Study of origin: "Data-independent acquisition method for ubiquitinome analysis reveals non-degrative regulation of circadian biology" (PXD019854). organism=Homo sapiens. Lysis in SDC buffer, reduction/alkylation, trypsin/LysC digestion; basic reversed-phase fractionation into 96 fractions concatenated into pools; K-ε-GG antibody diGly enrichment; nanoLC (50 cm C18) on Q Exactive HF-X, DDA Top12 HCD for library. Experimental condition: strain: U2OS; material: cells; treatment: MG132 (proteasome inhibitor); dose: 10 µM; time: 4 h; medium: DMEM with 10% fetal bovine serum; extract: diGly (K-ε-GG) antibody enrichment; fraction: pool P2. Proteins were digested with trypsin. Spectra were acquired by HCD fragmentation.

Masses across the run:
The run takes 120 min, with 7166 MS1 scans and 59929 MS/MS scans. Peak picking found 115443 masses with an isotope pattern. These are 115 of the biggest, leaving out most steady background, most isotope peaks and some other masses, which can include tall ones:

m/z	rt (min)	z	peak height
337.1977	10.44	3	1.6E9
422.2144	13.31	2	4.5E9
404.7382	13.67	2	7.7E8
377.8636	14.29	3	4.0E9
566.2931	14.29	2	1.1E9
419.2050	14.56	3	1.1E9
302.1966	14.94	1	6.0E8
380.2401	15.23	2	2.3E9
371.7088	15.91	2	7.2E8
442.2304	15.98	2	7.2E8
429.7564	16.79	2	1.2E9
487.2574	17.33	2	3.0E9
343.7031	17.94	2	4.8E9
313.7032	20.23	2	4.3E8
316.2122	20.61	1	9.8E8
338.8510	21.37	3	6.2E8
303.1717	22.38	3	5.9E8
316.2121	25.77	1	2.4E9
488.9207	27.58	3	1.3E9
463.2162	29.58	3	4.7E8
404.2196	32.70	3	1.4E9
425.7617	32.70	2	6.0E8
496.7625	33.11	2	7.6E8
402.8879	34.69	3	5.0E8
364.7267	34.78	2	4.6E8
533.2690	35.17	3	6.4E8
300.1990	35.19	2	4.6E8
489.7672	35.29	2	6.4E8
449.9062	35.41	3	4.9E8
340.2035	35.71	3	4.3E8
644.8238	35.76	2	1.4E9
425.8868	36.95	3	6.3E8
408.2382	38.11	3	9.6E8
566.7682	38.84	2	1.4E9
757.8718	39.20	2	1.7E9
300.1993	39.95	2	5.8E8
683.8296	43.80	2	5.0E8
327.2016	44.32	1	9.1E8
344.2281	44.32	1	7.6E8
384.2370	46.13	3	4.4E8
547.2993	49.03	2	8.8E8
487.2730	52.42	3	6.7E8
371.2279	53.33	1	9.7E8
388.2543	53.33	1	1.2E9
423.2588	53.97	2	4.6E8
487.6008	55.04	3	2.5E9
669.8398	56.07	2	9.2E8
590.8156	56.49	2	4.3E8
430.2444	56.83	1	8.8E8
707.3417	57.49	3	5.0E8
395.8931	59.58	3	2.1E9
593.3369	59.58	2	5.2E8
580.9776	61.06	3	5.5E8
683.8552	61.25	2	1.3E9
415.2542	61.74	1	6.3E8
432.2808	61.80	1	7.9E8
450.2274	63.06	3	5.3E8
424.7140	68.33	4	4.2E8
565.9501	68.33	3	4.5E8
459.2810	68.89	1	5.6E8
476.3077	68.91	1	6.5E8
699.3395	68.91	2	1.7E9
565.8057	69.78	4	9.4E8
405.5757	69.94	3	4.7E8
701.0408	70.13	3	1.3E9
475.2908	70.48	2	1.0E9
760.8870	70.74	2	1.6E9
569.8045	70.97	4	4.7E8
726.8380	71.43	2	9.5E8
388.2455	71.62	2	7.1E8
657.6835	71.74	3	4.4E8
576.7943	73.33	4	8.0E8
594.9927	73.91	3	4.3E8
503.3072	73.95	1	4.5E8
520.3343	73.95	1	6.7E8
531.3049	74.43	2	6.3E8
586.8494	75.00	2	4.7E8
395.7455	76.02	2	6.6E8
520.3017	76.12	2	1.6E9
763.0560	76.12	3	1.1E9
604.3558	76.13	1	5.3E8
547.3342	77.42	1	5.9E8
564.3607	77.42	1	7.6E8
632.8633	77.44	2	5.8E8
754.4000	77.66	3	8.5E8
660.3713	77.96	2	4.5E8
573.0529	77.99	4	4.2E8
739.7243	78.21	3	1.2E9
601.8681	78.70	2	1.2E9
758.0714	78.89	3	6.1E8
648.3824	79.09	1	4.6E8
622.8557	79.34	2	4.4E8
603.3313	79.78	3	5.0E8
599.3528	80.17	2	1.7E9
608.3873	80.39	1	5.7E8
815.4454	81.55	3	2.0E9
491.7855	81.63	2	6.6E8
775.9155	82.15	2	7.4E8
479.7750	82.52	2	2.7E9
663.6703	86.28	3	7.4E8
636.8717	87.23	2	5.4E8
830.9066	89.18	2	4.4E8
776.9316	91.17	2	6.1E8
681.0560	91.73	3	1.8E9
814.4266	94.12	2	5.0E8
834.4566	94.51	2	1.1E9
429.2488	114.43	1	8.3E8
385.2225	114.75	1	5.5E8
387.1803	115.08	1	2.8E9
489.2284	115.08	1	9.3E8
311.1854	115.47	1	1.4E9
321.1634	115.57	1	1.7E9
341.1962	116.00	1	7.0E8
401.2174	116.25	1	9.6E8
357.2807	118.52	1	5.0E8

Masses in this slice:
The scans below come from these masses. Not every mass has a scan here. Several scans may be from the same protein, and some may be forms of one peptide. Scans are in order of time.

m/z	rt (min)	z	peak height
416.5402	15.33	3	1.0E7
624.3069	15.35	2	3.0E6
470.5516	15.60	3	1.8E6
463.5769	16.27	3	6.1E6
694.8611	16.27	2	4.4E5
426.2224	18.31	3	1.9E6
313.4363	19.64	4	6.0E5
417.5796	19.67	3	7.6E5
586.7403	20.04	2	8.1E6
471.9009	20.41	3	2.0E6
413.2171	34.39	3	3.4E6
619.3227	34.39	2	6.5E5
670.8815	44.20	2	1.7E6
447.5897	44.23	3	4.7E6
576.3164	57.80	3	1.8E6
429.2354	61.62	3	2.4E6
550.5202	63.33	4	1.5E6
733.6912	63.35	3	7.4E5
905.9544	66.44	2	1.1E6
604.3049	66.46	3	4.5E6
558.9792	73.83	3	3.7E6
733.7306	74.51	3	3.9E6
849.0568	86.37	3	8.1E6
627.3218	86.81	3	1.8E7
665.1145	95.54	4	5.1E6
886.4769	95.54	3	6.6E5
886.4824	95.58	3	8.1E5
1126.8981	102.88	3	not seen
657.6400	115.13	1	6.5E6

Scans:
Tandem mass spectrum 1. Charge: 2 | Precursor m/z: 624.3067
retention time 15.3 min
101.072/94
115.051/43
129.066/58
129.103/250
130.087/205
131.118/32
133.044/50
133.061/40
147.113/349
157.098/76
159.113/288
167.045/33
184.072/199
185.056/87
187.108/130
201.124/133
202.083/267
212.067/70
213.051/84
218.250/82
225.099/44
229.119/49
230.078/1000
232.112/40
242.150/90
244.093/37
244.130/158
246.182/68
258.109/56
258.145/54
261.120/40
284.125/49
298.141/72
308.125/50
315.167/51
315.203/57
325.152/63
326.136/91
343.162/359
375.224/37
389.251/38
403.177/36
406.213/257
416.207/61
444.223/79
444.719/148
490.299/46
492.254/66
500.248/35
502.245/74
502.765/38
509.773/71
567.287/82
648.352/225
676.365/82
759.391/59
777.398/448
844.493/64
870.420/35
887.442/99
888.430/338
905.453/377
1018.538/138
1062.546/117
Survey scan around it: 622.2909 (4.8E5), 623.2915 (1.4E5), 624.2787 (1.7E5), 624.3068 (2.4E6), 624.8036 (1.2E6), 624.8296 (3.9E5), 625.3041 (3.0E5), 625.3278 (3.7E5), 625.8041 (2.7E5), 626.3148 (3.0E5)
Fragment matches: 147.113 y1 +K | 246.182 y2 +V | 406.213 y3 +C(+57.02) | 648.352 y4 +K(+114.04) | 777.398 y5 +E | 905.453 y6 +Q | 1018.538 y7 +I | 509.773 y7(2+) | 567.287 y8(2+) +D | 230.078 b2 +ND | 343.162 b3 +I | 129.103 y1-H2O | 130.087 y1-NH3 | 759.391 y5-H2O | 887.442 y6-H2O | 888.430 y6-NH3 | 444.223 y6-H2O(2+) | 444.719 y6-NH3(2+) | 212.067 b2-H2O | 213.051 b2-NH3 | 325.152 b3-H2O | 326.136 b3-NH3 | 202.083 a2 | 315.167 a3 | 201.124 int. DI-CO | 229.119 int. DI | 242.150 int. IQ | 258.109 int. QE | 403.177 int. K(+114.04)C(+57.02) | 500.248 int. QEK(+114.04) | 502.245 int. K(+114.04)C(+57.02)V | 101.072 imm. Q | 133.044 imm. C(cam)
Rank 1: NDIQEK(+114.04)C(+57.02)VK
Est. probability: 0.99

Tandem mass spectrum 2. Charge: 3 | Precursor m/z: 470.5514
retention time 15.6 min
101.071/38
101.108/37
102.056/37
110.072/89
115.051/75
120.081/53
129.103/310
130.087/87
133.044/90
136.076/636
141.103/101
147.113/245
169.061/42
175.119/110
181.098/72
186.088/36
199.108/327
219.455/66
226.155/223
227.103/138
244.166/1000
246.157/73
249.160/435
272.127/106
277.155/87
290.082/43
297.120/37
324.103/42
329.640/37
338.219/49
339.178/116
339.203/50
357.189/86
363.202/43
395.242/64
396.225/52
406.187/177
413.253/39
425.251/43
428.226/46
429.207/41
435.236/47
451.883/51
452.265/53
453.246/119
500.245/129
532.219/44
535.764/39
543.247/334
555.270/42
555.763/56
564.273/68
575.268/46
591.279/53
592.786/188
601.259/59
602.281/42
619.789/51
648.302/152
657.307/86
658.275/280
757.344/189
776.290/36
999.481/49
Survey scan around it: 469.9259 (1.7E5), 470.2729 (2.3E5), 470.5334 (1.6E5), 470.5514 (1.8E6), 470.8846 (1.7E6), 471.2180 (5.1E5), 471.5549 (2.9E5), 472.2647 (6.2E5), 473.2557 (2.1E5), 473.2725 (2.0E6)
Fragment matches: 147.113 y1 +K | 244.166 y2 +P | 602.281 y5 +END | 277.155 b2 +LY | 129.103 y1-H2O | 130.087 y1-NH3 | 226.155 y2-H2O | 249.160 a2 | 532.219 int. C(+57.02)EK(+114.04) | 601.259 int. K(+114.04)END | 101.108 imm. K | 102.056 imm. E | 133.044 imm. C(cam) | 136.076 imm. Y
Rank 1: LYC(+57.02)EK(+114.04)ENDPK
Est. probability: 0.65
Alternative assignments: anything else, 0.35

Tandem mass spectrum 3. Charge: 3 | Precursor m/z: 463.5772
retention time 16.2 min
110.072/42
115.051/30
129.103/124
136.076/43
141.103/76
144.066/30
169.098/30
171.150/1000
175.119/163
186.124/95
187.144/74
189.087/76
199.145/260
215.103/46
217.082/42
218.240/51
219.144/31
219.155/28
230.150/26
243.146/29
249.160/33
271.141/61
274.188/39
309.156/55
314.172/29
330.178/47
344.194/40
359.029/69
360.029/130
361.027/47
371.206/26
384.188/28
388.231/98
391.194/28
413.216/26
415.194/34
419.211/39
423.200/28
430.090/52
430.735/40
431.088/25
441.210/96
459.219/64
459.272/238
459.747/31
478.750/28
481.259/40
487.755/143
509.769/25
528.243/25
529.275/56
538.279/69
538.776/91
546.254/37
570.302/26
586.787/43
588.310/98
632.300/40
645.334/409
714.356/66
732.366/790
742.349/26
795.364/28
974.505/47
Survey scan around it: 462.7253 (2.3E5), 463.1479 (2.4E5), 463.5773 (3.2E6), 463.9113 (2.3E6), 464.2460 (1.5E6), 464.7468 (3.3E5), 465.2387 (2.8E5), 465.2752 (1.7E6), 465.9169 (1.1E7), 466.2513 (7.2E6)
Fragment matches: 175.119 y1 +R | 274.188 y2 +V | 388.231 y3 +N | 459.272 y4 +A | 588.310 y5 +E | 645.334 y6 +G | 732.366 y7 +S | 974.505 y8 +K(+114.04) | 487.755 y8(2+) | 538.279 y9(2+) +T | 199.145 b2 +VV | 314.172 b3 +D | 371.206 y3-NH3 | 570.302 y5-H2O | 714.356 y7-H2O | 478.750 y8-H2O(2+) | 529.275 y9-H2O(2+) | 586.787 y10-H2O(2+) | 171.150 a2 | 189.087 int. DT-CO | 215.103 int. VD | 217.082 int. DT | 330.178 int. K(+114.04)S | 344.194 int. TK(+114.04) | 441.210 int. DTK(+114.04)-H2O | 459.219 int. DTK(+114.04) | 546.254 int. DTK(+114.04)S | 538.776 y9(2+) M+1
Rank 1: VVDTK(+114.04)SGEANVR
Est. probability: 0.99

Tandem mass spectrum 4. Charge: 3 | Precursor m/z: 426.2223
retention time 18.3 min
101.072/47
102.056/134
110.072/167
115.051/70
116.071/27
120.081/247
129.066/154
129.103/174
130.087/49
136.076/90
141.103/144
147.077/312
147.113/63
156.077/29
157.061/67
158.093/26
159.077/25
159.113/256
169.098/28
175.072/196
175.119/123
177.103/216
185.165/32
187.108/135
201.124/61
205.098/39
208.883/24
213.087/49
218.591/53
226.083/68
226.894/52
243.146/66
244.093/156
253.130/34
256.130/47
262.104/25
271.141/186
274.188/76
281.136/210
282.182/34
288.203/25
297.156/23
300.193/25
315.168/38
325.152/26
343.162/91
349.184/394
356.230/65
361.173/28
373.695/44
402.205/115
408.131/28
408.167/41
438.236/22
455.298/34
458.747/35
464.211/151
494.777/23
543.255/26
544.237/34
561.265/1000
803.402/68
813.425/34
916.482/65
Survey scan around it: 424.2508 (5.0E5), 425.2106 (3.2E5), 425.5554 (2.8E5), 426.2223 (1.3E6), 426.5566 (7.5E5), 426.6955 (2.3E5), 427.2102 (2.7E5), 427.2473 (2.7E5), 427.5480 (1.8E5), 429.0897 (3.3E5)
Fragment matches: 175.119 y1 +R | 349.184 y3 +SS | 464.211 y4 +D | 561.265 y5 +P | 281.136 y5(2+) | 803.402 y6 +K(+114.04) | 402.205 y6(2+) | 916.482 y7 +L | 458.747 y7(2+) | 175.072 b2 +SS | 262.104 b3 +S | 361.173 b4 +V | 158.093 y1-NH3 | 543.255 y5-H2O | 544.237 y5-NH3 | 157.061 b2-H2O | 244.093 b3-H2O | 343.162 b4-H2O | 147.077 a2 | 159.113 int. SV-CO | 169.098 int. SV-H2O | 187.108 int. SV | 213.087 int. PD | 282.182 int. SVL-H2O | 300.193 int. SVL | 356.230 int. LK(+114.04) | 455.298 int. VLK(+114.04)
Rank 1: SSSVLK(+114.04)PDSSR
Est. probability: 0.99

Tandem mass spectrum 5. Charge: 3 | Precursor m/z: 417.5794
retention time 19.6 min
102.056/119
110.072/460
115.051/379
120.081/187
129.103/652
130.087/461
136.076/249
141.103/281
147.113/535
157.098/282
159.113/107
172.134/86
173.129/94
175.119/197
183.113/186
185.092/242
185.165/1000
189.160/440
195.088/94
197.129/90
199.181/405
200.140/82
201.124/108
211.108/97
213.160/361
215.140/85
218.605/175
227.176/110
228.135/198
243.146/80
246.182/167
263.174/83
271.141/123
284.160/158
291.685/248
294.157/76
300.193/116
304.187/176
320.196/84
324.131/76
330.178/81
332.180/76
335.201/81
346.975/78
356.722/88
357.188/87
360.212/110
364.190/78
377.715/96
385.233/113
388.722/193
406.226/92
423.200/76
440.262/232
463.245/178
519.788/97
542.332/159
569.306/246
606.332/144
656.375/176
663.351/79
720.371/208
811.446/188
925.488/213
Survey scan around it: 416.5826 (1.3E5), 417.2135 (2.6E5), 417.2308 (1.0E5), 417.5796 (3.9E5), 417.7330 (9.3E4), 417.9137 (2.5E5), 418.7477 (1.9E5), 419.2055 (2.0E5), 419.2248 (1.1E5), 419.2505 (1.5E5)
Fragment matches: 147.113 y1 +K | 246.182 y2 +V | 440.262 y4 +GH | 569.306 y5 +E | 811.446 y6 +K(+114.04) | 406.226 y6(2+) | 925.488 y7 +N | 463.245 y7(2+) | 519.788 y8(2+) +I | 213.160 b2 +VL | 129.103 y1-H2O | 130.087 y1-NH3 | 185.165 a2 | 294.157 int. GHV | 324.131 int. EGH | 423.200 int. EGHV | 102.056 imm. E | 110.072 imm. H
Rank 1: VLINK(+114.04)EGHVK
Est. probability: 0.99

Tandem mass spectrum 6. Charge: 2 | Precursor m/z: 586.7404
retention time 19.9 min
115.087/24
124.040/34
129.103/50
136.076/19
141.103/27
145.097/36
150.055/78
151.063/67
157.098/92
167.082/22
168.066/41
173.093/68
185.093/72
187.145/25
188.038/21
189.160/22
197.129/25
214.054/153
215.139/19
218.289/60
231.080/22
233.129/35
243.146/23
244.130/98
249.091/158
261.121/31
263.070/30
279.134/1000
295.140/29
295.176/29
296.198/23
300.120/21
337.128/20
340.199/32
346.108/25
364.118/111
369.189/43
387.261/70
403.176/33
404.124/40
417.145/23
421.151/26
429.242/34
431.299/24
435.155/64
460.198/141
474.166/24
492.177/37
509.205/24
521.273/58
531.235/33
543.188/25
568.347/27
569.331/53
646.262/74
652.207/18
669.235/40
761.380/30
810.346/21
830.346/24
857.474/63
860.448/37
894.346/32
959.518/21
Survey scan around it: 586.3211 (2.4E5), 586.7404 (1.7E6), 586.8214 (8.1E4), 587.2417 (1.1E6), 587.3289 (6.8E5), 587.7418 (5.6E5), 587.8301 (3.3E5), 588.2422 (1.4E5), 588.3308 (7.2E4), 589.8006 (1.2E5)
Fragment matches: 279.134 y2 +PY | 521.273 y3 +K(+114.04) | 249.091 b2 +TM(+15.99) | 364.118 b3 +D | 435.155 b4 +A | 492.177 b5 +G | 652.207 b6 +C(+57.02) | 894.346 b7 +K(+114.04) | 185.093 b2-CH4SO | 231.080 b2-H2O | 300.120 b3-CH4SO | 346.108 b3-H2O | 417.145 b4-H2O | 474.166 b5-H2O | 830.346 b7-CH4SO | 263.070 int. M(+15.99)D | 340.199 int. K(+114.04)P | 403.176 int. C(+57.02)K(+114.04) | 404.124 int. DAGC(+57.02) | 460.198 int. GC(+57.02)K(+114.04) | 531.235 int. AGC(+57.02)K(+114.04) | 136.076 imm. Y
Rank 1: TM(+15.99)DAGC(+57.02)K(+114.04)PY
Est. probability: 0.99

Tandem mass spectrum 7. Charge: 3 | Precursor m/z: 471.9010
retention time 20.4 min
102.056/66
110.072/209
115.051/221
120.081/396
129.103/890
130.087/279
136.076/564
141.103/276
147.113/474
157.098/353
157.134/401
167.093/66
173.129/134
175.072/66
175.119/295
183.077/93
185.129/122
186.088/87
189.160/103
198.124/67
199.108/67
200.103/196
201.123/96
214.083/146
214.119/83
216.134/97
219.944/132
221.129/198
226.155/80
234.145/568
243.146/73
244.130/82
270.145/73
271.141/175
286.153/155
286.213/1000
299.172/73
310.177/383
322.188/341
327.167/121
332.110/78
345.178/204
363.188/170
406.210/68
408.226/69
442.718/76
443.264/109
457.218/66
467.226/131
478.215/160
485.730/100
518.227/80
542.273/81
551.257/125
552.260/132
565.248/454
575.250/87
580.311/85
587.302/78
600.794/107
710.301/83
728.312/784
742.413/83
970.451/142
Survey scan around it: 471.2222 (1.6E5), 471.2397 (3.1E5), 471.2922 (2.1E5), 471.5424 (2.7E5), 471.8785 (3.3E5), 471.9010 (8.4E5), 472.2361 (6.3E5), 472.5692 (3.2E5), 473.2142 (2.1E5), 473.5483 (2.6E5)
Fragment matches: 147.113 y1 +K | 234.145 y2 +S | 363.188 y3 +E | 478.215 y4 +D | 565.248 y5 +S | 728.312 y6 +Y | 970.451 y7 +K(+114.04) | 485.730 y7(2+) | 542.273 y8(2+) +L | 157.098 b2 +VG | 244.130 b3 +S | 130.087 y1-NH3 | 345.178 y3-H2O | 710.301 y6-H2O | 129.103 a2 | 216.134 a3 | 173.129 int. SL-CO | 175.072 int. SS | 201.123 int. SL | 332.110 int. SDE | 406.210 int. K(+114.04)Y | 443.264 int. SLK(+114.04) | 102.056 imm. E | 136.076 imm. Y
Rank 1: VGSSLK(+114.04)YSDESK
Est. probability: 0.99

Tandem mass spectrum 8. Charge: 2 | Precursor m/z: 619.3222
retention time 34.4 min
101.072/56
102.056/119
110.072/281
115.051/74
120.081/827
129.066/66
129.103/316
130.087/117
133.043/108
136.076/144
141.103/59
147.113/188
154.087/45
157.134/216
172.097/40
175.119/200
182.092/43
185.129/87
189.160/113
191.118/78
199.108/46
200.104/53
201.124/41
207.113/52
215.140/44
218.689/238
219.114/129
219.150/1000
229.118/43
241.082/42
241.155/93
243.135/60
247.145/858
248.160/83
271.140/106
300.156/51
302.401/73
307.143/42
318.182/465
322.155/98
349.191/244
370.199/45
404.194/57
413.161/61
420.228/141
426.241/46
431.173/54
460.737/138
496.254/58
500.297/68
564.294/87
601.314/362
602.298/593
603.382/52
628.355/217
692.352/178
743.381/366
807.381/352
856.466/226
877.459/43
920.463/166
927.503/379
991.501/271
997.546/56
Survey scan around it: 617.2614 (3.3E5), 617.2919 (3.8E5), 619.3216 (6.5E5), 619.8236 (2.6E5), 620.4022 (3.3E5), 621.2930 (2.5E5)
Fragment matches: 175.119 y1 +R | 322.155 y2 +M(+15.99) | 564.294 y3 +K(+114.04) | 692.352 y4 +Q | 807.381 y5 +D | 404.194 y5(2+) | 920.463 y6 +L | 460.737 y6(2+) | 991.501 y7 +A | 496.254 y7(2+) | 247.145 b2 +VF | 318.182 b3 +A | 500.297 y3-CH4SO | 628.355 y4-CH4SO | 743.381 y5-CH4SO | 856.466 y6-CH4SO | 927.503 y7-CH4SO | 219.150 a2 | 157.134 int. AL-CO | 185.129 int. AL | 191.118 int. FA-CO | 201.124 int. LD-CO | 219.114 int. FA | 229.118 int. LD | 300.156 int. ALD | 101.072 imm. Q | 120.081 imm. F
Rank 1: VFALDQK(+114.04)M(+15.99)R
Est. probability: 0.99

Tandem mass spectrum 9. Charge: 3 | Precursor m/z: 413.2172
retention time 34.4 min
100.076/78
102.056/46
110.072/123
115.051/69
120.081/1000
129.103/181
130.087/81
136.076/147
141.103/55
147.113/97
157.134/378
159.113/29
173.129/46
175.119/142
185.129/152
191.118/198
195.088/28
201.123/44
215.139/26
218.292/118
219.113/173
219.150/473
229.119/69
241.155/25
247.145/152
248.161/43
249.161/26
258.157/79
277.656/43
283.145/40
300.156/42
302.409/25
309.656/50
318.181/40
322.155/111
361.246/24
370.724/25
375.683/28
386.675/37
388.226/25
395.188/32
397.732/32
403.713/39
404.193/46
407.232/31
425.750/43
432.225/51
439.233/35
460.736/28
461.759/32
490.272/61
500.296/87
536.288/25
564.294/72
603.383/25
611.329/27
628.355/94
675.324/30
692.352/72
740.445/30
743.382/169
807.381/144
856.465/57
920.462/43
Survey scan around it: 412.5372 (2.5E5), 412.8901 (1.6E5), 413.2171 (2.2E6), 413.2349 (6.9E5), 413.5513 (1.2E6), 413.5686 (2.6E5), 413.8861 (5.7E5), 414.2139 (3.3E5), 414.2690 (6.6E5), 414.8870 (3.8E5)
The same neutral mass as scan 8, at another charge and at about the same time. Recurring here: scan 8's y1, y2, y3, y4, y5, y5(2+), y6 and y6(2+).
Fragment matches: 175.119 y1 +R | 322.155 y2 +M(+15.99) | 564.294 y3 +K(+114.04) | 692.352 y4 +Q | 807.381 y5 +D | 404.193 y5(2+) | 920.462 y6 +L | 460.736 y6(2+) | 247.145 b2 +VF | 318.181 b3 +A | 258.157 y2-CH4SO | 500.296 y3-CH4SO | 628.355 y4-CH4SO | 675.324 y4-NH3 | 743.382 y5-CH4SO | 395.188 y5-H2O(2+) | 856.465 y6-CH4SO | 219.150 a2 | 157.134 int. AL-CO | 185.129 int. AL | 191.118 int. FA-CO | 201.123 int. LD-CO | 219.113 int. FA | 229.119 int. LD | 300.156 int. ALD | 120.081 imm. F
Rank 1: VFALDQK(+114.04)M(+15.99)R
Est. probability: 0.99

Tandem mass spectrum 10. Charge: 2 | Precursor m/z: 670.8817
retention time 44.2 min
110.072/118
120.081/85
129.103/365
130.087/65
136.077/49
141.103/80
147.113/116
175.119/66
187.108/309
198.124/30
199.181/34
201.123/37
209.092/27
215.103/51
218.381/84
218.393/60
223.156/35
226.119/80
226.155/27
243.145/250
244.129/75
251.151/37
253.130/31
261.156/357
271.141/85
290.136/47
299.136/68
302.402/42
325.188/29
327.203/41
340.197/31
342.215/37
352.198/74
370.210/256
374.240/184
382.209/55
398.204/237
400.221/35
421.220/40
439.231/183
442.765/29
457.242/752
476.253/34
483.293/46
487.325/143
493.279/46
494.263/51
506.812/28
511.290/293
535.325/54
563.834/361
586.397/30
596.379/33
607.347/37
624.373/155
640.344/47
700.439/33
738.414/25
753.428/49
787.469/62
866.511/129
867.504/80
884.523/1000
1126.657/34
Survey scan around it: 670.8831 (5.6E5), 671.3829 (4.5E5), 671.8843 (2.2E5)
Fragment matches: 147.113 y1 +K | 261.156 y2 +N | 374.240 y3 +I | 487.325 y4 +L | 586.397 y5 +V | 700.439 y6 +N | 787.469 y7 +S | 884.523 y8 +P | 442.765 y8(2+) | 1126.657 y9 +K(+114.04) | 563.834 y9(2+) | 215.103 b2 +DV | 457.242 b3 +K(+114.04) | 129.103 y1-H2O | 130.087 y1-NH3 | 243.145 y2-H2O | 244.129 y2-NH3 | 866.511 y8-H2O | 867.504 y8-NH3 | 439.231 b3-H2O | 187.108 a2 | 299.136 int. PSN | 327.203 int. NVL | 340.197 int. K(+114.04)P | 342.215 int. VK(+114.04) | 398.204 int. PSNV | 511.290 int. PSNVL | 624.373 int. PSNVLI
Rank 1: DVK(+114.04)PSNVLINK
Est. probability: 0.99

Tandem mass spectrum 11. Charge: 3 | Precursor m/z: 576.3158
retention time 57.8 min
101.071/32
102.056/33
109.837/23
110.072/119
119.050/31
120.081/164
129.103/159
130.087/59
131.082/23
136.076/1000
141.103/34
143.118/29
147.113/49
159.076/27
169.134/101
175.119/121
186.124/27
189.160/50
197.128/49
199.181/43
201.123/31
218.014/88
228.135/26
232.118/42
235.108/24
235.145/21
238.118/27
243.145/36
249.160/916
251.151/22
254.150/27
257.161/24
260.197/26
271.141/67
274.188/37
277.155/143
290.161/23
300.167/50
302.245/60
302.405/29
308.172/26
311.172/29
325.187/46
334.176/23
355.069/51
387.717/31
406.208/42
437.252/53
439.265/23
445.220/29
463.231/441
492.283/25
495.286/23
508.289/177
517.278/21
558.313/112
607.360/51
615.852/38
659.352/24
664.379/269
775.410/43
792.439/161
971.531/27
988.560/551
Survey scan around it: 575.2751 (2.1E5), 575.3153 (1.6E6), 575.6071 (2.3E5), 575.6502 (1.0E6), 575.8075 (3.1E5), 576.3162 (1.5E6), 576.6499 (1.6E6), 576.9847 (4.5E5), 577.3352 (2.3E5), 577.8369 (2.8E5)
Fragment matches: 175.119 y1 +R | 274.188 y2 +V | 437.252 y3 +Y | 508.289 y4 +A | 607.360 y5 +V | 664.379 y6 +G | 792.439 y7 +Q | 988.560 y9 +PV | 615.852 y10(2+) +K(+114.04) | 277.155 b2 +YI | 257.161 y2-NH3 | 775.410 y7-NH3 | 971.531 y9-NH3 | 249.160 a2 | 169.134 int. PV-CO | 197.128 int. PV | 228.135 int. VQ | 235.108 int. AY | 300.167 int. GK(+114.04) | 325.187 int. PVQ | 334.176 int. IYG | 439.265 int. K(+114.04)PV | 463.231 int. YGK(+114.04) | 101.071 imm. Q | 136.076 imm. Y
Rank 1: YIYGK(+114.04)PVQGVAYVR
Est. probability: 0.99

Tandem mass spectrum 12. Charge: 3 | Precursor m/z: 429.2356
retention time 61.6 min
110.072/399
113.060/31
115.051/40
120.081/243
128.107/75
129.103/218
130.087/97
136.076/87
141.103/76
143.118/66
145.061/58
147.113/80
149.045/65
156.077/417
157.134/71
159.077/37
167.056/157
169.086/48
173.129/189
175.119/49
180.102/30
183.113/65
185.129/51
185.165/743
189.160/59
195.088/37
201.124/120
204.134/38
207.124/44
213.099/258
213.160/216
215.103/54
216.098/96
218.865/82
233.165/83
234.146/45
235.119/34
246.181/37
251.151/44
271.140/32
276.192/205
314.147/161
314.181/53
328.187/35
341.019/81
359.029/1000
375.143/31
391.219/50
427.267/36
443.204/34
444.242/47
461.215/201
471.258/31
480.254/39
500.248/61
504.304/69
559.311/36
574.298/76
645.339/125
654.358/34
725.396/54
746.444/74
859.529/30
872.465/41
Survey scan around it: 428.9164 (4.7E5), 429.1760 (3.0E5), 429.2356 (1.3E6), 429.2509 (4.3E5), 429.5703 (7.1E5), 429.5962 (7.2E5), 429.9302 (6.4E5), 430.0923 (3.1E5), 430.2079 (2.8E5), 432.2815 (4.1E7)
Fragment matches: 156.077 y1 +H | 213.099 y2 +G | 314.147 y3 +T | 461.215 y4 +F | 574.298 y5 +I | 645.339 y6 +A | 444.242 y7(2+) +K(+114.04) | 213.160 b2 +IV | 328.187 b3 +D | 195.088 y2-H2O | 443.204 y4-H2O | 185.165 a2 | 157.134 int. AI-CO | 159.077 int. TG | 185.129 int. AI | 215.103 int. VD | 314.181 int. AK(+114.04) | 427.267 int. K(+114.04)AI | 500.248 int. DAK(+114.04)A | 110.072 imm. H | 120.081 imm. F
Rank 1: IVDAK(+114.04)AIFTGH
Est. probability: 0.99

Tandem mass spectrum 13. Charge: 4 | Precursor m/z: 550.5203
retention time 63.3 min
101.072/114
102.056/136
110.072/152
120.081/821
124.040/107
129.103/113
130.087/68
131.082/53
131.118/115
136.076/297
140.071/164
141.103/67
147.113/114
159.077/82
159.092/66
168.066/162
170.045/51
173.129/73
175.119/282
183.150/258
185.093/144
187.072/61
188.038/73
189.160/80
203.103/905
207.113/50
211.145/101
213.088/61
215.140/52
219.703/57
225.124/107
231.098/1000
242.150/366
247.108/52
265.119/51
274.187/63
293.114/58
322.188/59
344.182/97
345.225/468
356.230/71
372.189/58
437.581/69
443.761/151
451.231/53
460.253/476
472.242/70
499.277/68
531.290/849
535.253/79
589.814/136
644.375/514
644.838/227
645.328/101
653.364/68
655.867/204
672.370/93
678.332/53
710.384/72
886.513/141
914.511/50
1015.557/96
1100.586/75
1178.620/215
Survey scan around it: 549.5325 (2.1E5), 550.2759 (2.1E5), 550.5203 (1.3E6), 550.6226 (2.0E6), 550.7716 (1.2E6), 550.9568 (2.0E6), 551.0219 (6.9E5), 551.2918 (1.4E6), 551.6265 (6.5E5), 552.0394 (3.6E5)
Fragment matches: 175.119 y1 +R | 274.187 y2 +V | 345.225 y3 +A | 460.253 y4 +D | 531.290 y5 +A | 644.375 y6 +L | 322.188 int. HLA | 110.072 imm. H | 136.076 imm. Y | 159.092 imm. W
Rank 1: YMGRTSYRC(+57.02)WGHLADAVR
Est. probability: 0.85
Alternative assignments: anything else, 0.15

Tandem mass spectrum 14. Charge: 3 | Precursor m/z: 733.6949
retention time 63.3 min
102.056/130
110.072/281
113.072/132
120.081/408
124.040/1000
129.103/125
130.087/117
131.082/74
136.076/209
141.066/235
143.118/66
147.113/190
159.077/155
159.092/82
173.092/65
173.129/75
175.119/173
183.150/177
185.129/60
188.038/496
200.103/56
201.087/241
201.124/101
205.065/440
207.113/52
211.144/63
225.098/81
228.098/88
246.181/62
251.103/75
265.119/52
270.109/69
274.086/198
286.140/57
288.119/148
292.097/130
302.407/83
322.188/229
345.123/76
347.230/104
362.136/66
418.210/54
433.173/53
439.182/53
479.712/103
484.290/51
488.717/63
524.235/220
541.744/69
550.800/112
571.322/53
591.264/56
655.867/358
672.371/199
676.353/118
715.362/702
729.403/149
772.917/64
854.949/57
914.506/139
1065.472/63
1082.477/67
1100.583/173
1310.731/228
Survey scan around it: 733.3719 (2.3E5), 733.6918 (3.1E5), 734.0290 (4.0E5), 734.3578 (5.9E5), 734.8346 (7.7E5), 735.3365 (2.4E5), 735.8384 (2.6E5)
Fragment matches: 147.113 y1 +K | 246.181 y2 +V | 347.230 y3 +T | 484.290 y4 +H | 571.322 y5 +S | 672.371 y6 +T | 914.506 y7 +K(+114.04) | 1100.583 y8 +W | 550.800 y8(2+) | 1310.731 y10 +PI | 655.867 y10(2+) | 729.403 y11(2+) +F | 772.917 y12(2+) +S | 205.065 b2 +GM(+15.99) | 292.097 b3 +S | 129.103 y1-H2O | 130.087 y1-NH3 | 141.066 b2-CH4SO | 228.098 b3-CH4SO | 274.086 b3-H2O | 345.123 b4-H2O | 270.109 int. SAE-H2O | 288.119 int. SAE | 102.056 imm. E | 110.072 imm. H | 120.081 imm. F | 136.076 imm. Y | 159.092 imm. W
Rank 1: GM(+15.99)SAEYSFPIWK(+114.04)TSHTVK
Est. probability: 0.90

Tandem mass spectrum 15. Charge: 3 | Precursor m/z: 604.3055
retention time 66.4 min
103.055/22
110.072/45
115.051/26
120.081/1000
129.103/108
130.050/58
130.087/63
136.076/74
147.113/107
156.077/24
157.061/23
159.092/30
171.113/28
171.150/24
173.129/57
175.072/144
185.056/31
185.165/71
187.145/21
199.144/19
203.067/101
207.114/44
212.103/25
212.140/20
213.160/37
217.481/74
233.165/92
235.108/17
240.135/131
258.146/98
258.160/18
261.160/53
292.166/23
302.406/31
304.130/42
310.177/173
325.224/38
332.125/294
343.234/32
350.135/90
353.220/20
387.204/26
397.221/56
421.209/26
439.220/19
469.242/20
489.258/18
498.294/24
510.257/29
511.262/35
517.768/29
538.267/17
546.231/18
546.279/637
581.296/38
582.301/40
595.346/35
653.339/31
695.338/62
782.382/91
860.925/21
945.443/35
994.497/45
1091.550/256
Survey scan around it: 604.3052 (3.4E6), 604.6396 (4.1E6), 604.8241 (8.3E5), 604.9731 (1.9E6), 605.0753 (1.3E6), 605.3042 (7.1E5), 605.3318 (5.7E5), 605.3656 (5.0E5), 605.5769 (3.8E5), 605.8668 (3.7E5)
Fragment matches: 147.113 y1 +K | 310.177 y2 +Y | 439.220 y3 +E | 510.257 y4 +A | 581.296 y5 +A | 695.338 y6 +N | 469.242 y7(2+) +K(+114.04) | 994.497 y8 +G | 1091.550 y9 +P | 546.279 y9(2+) | 203.067 b2 +DS | 350.135 b3 +F | 129.103 y1-H2O | 130.087 y1-NH3 | 292.166 y2-H2O | 421.209 y3-H2O | 185.056 b2-H2O | 332.125 b3-H2O | 175.072 a2 | 171.113 int. LG | 207.114 int. SF-CO | 233.165 int. FL-CO | 235.108 int. SF | 240.135 int. LGS-H2O | 258.146 int. LGS | 261.160 int. FL | 397.221 int. PGK(+114.04) | 511.262 int. PGK(+114.04)N | 582.301 int. PGK(+114.04)NA | 653.339 int. PGK(+114.04)NAA | 120.081 imm. F | 136.076 imm. Y
Rank 1: DSFLGSIPGK(+114.04)NAAEYK
Est. probability: 0.99

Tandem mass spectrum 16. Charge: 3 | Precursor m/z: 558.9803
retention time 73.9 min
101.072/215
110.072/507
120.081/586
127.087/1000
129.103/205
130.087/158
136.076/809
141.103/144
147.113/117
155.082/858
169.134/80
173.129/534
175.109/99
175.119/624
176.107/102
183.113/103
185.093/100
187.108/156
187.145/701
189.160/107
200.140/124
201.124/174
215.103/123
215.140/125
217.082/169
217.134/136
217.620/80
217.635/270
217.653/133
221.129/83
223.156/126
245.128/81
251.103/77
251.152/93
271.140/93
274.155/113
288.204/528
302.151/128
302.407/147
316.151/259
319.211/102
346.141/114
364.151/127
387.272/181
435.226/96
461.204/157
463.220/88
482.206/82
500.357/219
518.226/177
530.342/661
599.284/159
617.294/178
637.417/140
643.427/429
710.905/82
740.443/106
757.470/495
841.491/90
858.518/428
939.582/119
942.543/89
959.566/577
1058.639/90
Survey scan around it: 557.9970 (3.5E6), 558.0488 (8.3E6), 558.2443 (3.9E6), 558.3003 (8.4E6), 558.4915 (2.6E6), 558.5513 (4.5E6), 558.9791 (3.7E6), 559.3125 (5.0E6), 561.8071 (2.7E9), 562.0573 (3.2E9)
Fragment matches: 175.119 y1 +R | 288.204 y2 +L | 530.342 y3 +K(+114.04) | 643.427 y4 +L | 757.470 y5 +N | 858.518 y6 +T | 959.566 y7 +T | 1058.639 y8 +V | 155.082 b2 +GP | 302.151 b3 +F | 518.226 b5 +TD | 617.294 b6 +V | 740.443 y5-NH3 | 841.491 y6-NH3 | 942.543 y7-NH3 | 599.284 b6-H2O | 127.087 a2 | 274.155 a3 | 173.129 int. VT-CO | 183.113 int. VT-H2O | 187.108 int. DV-CO | 201.124 int. VT | 215.103 int. DV | 217.082 int. TD | 217.134 int. PF-CO | 245.128 int. PF | 316.151 int. TDV | 346.141 int. FTD-H2O | 364.151 int. FTD | 461.204 int. PFTD | 463.220 int. FTDV | 120.081 imm. F
Rank 1: GPFTDVVTTNLK(+114.04)LR
Est. probability: 0.99

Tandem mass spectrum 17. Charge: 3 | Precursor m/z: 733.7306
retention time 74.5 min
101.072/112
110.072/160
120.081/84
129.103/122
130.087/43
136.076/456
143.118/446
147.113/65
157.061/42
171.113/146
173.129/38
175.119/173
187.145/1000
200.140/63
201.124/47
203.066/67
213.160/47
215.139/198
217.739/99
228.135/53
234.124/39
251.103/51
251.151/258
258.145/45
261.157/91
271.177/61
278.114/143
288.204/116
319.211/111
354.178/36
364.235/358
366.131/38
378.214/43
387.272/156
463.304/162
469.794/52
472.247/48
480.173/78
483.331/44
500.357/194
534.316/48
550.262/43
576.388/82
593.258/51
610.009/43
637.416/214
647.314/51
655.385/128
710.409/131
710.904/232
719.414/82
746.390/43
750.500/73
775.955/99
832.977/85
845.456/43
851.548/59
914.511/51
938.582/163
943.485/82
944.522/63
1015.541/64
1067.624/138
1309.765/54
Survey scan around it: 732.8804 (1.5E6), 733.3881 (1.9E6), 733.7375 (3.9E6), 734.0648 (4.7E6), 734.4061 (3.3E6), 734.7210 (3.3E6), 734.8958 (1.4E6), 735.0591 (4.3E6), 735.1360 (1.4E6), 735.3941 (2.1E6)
Fragment matches: none
Rank 1: unidentified

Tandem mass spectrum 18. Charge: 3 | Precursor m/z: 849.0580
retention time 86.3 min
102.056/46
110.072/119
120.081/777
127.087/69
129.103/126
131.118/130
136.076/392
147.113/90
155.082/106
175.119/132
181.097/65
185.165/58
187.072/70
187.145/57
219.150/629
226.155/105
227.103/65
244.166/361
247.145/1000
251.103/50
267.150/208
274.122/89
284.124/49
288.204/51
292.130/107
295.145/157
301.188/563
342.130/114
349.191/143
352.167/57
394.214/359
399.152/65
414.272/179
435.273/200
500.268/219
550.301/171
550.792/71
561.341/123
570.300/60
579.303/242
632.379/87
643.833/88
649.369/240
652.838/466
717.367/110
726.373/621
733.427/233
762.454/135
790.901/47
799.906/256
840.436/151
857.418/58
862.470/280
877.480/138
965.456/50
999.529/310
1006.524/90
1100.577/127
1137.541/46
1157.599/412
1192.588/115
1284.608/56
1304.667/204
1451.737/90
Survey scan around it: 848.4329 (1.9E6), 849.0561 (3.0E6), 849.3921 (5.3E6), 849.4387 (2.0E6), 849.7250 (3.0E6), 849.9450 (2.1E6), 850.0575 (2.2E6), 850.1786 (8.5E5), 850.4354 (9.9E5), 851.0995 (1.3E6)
Fragment matches: 175.119 y1 +R | 288.204 y2 +L | 435.273 y3 +F | 550.301 y4 +D | 649.369 y5 +V | 762.454 y6 +I | 877.480 y7 +D | 1006.524 y8 +E | 1192.588 y10 +GE | 274.122 b2 +LC(+57.02) | 284.124 int. GPE | 342.130 int. PED | 399.152 int. GPED | 102.056 imm. E | 120.081 imm. F | 136.076 imm. Y
Rank 1: LC(+57.02)K(+114.04)EFGPEDYGEEDIVDFLR
Est. probability: 0.99

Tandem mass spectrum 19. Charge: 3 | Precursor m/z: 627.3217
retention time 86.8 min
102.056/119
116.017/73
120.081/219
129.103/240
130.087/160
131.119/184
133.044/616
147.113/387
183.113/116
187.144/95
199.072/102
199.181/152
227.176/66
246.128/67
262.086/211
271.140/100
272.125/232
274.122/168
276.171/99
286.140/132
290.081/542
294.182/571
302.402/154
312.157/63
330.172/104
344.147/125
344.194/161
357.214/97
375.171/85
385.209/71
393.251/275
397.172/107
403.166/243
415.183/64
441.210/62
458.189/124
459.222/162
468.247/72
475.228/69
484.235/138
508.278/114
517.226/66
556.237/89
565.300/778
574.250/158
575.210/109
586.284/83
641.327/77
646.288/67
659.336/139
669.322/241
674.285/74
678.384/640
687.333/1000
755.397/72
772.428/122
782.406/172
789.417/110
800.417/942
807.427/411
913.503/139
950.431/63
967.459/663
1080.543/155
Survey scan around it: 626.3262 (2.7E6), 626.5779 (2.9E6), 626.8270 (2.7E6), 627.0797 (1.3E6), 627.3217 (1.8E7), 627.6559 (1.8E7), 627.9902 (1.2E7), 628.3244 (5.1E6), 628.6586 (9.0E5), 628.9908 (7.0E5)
Fragment matches: 147.113 y1 +K | 294.182 y2 +F | 393.251 y3 +V | 508.278 y4 +D | 565.300 y5 +G | 678.384 y6 +I | 807.427 y7 +E | 967.459 y8 +C(+57.02) | 484.235 y8(2+) | 1080.543 y9 +I | 344.194 b2 +TK(+114.04) | 459.222 b3 +D | 574.250 b4 +D | 687.333 b5 +I | 800.417 b6 +I | 913.503 b7 +I | 129.103 y1-H2O | 130.087 y1-NH3 | 276.171 y2-H2O | 246.128 y4-NH3(2+) | 789.417 y7-H2O | 950.431 y8-NH3 | 475.228 y8-H2O(2+) | 441.210 b3-H2O | 556.237 b4-H2O | 669.322 b5-H2O | 782.406 b6-H2O | 659.336 a5 | 199.181 int. II-CO | 227.176 int. II | 262.086 int. C(+57.02)E-CO | 272.125 int. GDV | 274.122 int. IC(+57.02) | 286.140 int. IGD | 290.081 int. C(+57.02)E | 344.147 int. DDI | 385.209 int. IGDV | 403.166 int. IC(+57.02)E | 415.183 int. EIGD | 586.284 int. K(+114.04)DDI | 102.056 imm. E | 120.081 imm. F | 133.044 imm. C(cam)
Rank 1: TK(+114.04)DDIIIC(+57.02)EIGDVFK
Est. probability: 0.99

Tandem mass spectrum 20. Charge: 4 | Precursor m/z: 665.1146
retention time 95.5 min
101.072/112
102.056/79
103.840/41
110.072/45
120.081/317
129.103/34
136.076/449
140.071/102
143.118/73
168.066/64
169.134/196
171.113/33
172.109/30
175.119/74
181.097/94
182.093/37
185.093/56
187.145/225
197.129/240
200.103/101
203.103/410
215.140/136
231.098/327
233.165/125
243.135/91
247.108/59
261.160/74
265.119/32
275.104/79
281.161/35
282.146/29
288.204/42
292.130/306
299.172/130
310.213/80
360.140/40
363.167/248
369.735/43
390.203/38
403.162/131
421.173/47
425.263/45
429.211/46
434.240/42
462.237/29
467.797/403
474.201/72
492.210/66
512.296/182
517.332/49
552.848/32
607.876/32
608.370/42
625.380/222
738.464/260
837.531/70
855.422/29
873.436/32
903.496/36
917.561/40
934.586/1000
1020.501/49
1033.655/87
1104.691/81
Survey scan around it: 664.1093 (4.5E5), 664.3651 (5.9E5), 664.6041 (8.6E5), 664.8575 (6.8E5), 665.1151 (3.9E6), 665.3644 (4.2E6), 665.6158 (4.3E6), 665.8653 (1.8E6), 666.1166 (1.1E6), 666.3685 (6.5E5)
Fragment matches: 175.119 y1 +R | 288.204 y2 +L | 425.263 y3 +H | 512.296 y4 +S | 625.380 y5 +L | 738.464 y6 +I | 369.735 y6(2+) | 837.531 y7 +V | 934.586 y8 +P | 467.797 y8(2+) | 1033.655 y9 +V | 517.332 y9(2+) | 1104.691 y10 +A | 552.848 y10(2+) | 231.098 b2 +TE | 360.140 b3 +E | 873.436 b7 | 1020.501 b8 +F | 917.561 y8-NH3 | 607.876 y11-H2O(2+) | 608.370 y11-NH3(2+) | 855.422 b7-H2O | 203.103 a2 | 143.118 int. AV-CO | 169.134 int. VP-CO | 171.113 int. AV | 172.109 int. QA-CO | 187.145 int. TL-CO | 197.129 int. VP | 200.103 int. QA | 215.140 int. TL | 233.165 int. LF-CO | 243.135 int. LE | 261.160 int. LF | 292.130 int. YQ | 299.172 int. QAV | 310.213 int. PVI | 363.167 int. YQA | 390.203 int. FLE | 403.162 int. EYQ-H2O | 421.173 int. EYQ | 429.211 int. EGK(+114.04) | 462.237 int. YQAV | 492.210 int. EYQA | 101.072 imm. Q | 102.056 imm. E | 110.072 imm. H | 120.081 imm. F | 136.076 imm. Y
Rank 1: TEEGK(+114.04)TLFLEYQAVPVILSHLR
Est. probability: 0.99

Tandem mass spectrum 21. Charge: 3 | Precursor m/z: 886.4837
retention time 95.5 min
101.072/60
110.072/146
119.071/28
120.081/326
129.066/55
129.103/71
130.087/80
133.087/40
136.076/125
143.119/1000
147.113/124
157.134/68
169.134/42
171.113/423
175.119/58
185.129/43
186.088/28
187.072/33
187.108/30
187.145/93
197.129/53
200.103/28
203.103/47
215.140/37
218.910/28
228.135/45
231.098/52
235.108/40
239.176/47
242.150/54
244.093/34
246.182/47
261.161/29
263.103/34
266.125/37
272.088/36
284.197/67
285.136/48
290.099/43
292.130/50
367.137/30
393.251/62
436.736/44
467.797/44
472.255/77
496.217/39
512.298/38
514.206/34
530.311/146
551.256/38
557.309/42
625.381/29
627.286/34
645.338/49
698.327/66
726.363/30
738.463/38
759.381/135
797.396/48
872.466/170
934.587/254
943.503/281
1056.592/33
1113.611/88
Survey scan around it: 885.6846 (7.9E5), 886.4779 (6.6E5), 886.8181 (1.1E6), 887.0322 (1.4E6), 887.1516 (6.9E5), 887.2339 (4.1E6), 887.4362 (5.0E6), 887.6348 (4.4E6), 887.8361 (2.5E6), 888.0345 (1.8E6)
The same neutral mass as scan 20, at another charge and at about the same time. The peaks in common include scan 20's b2, y1, y4, y5, y6, y8 and y8(2+).
Fragment matches: 175.119 y1 +R | 512.298 y4 +SHL | 625.381 y5 +L | 738.463 y6 +I | 934.587 y8 +PV | 467.797 y8(2+) | 231.098 b2 +TE | 203.103 a2 | 101.072 imm. Q | 110.072 imm. H | 120.081 imm. F | 136.076 imm. Y
Rank 1: TEEGK(+114.04)TLFLEYQAVPVILSHLR
Est. probability: 0.90

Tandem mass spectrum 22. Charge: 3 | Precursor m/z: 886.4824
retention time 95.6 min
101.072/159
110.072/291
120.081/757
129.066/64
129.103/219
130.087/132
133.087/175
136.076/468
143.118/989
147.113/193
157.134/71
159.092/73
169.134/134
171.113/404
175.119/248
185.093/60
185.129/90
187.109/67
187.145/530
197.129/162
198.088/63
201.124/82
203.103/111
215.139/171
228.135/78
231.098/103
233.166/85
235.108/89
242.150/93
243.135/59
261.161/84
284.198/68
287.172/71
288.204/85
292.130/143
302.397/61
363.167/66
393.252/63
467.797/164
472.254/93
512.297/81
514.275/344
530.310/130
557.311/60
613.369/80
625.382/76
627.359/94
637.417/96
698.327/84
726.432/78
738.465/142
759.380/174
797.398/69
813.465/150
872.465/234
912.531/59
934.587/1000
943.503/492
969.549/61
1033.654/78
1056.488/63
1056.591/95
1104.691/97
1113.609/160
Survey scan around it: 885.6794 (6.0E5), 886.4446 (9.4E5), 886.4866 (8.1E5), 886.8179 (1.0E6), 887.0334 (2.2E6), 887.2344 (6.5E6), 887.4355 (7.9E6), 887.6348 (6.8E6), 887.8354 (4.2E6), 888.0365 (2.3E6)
Same precursor as scan 21 and at about the same time. The peaks in common include that scan's b2, y1, y4, y5, y6, y8 and y8(2+).
Fragment matches: 175.119 y1 +R | 288.204 y2 +L | 512.297 y4 +SH | 625.382 y5 +L | 738.465 y6 +I | 934.587 y8 +PV | 467.797 y8(2+) | 1033.654 y9 +V | 1104.691 y10 +A | 231.098 b2 +TE | 203.103 a2 | 363.167 int. YQA | 101.072 imm. Q | 110.072 imm. H | 120.081 imm. F | 136.076 imm. Y
Rank 1: TEEGK(+114.04)TLFLEYQAVPVILSHLR
Est. probability: 0.90

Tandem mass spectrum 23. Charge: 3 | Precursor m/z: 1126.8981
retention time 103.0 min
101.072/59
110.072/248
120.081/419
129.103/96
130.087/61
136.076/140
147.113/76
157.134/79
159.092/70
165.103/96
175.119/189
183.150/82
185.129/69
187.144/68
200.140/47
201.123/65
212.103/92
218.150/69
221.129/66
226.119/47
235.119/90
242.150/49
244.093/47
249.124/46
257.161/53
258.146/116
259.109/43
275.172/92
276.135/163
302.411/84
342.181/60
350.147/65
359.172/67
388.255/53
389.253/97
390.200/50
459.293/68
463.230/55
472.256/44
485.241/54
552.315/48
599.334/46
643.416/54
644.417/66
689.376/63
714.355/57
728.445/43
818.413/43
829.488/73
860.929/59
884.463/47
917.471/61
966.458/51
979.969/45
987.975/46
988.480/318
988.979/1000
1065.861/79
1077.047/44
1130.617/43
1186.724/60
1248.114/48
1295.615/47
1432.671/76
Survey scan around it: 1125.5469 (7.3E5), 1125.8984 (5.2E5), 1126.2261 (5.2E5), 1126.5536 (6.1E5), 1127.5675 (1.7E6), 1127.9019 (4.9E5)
Fragment matches: 147.113 y1 +K | 275.172 y2 +Q | 390.200 y3 +D | 966.458 y9 | 1295.615 y12 +ESL | 1432.671 y13 +H | 1248.114 y22(2+) | 185.129 b2 +AI | 714.355 b7 | 884.463 b9 +AV | 860.929 b16(2+) | 917.471 b17(2+) +L | 129.103 y1-H2O | 130.087 y1-NH3 | 257.161 y2-H2O | 258.146 y2-NH3 | 472.256 b5-H2O | 157.134 a2 | 101.072 imm. Q | 110.072 imm. H | 120.081 imm. F | 159.092 imm. W
Rank 1: AIFTGHSAVVEDVAWHLLHESLFGSVADDQK
Est. probability: 0.90

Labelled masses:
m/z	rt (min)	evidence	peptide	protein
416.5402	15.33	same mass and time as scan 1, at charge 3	NDIQEK(+114.04)C(+57.02)VK	CCDC138
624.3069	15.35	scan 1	NDIQEK(+114.04)C(+57.02)VK	CCDC138
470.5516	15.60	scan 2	LYC(+57.02)EK(+114.04)ENDPK (uncertain)	IARS2, if the peptide is right
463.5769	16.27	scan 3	VVDTK(+114.04)SGEANVR	PTGFRN
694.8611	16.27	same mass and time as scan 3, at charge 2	VVDTK(+114.04)SGEANVR	PTGFRN
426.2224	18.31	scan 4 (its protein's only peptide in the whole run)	SSSVLK(+114.04)PDSSR	ADGRL1 (rests on one peptide)
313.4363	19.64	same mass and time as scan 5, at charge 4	VLINK(+114.04)EGHVK	MAP2K3
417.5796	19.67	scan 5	VLINK(+114.04)EGHVK	MAP2K3
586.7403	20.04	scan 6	TM(+15.99)DAGC(+57.02)K(+114.04)PY	MAP2K3
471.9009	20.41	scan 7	VGSSLK(+114.04)YSDESK	CCDC138
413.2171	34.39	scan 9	VFALDQK(+114.04)M(+15.99)R	C4A (or a close relative)
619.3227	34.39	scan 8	VFALDQK(+114.04)M(+15.99)R	C4A (or a close relative)
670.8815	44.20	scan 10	DVK(+114.04)PSNVLINK	MAP2K3
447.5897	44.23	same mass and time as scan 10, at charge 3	DVK(+114.04)PSNVLINK	MAP2K3
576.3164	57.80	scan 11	YIYGK(+114.04)PVQGVAYVR	C4A (or a close relative)
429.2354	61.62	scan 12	IVDAK(+114.04)AIFTGH	RBBP7
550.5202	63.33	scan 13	YMGRTSYRC(+57.02)WGHLADAVR	-
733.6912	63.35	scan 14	GM(+15.99)SAEYSFPIWK(+114.04)TSHTVK	SAMM50
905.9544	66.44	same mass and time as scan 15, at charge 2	DSFLGSIPGK(+114.04)NAAEYK	IARS2
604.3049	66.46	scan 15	DSFLGSIPGK(+114.04)NAAEYK	IARS2
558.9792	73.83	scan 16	GPFTDVVTTNLK(+114.04)LR	VAPA
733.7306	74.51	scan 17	unlabelled	-
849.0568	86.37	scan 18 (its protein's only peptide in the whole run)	LC(+57.02)K(+114.04)EFGPEDYGEEDIVDFLR	TTC31 (rests on one peptide)
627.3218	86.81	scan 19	TK(+114.04)DDIIIC(+57.02)EIGDVFK	SAMM50
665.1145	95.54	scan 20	TEEGK(+114.04)TLFLEYQAVPVILSHLR	CCDC138
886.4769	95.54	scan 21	TEEGK(+114.04)TLFLEYQAVPVILSHLR	CCDC138
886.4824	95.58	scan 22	TEEGK(+114.04)TLFLEYQAVPVILSHLR	CCDC138
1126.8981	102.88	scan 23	AIFTGHSAVVEDVAWHLLHESLFGSVADDQK	RBBP7
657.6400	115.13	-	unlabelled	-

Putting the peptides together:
- Scans 1, 7, 20, 21 and 22: 3 peptides of Coiled-coil domain-containing protein 138 (CCDC138, Q96M89). These scans cover residues 61-72, 394-402 and 522-543 of its 665 residues.
- Scans 5, 6 and 10: 3 peptides of Dual specificity mitogen-activated protein kinase kinase 3 (MAP2K3, P46734). These scans cover residues 190-205 and 222-230 of its 347 residues.
- Scans 8, 9 and 11: 2 peptides of Complement C4-A (C4A, P0C0L4). These scans cover residues 160-168 and 270-283 of its 1744 residues. Each could also come from a close relative.
- Scans 12 and 23: 2 peptides of Histone-binding protein RBBP7 (RBBP7, Q16576). These scans cover residues 215-250 of its 425 residues.
- Scans 14 and 19: 2 peptides of Sorting and assembly machinery component 50 homolog (SAMM50, Q9Y512). These scans cover residues 58-72 and 210-227 of its 469 residues.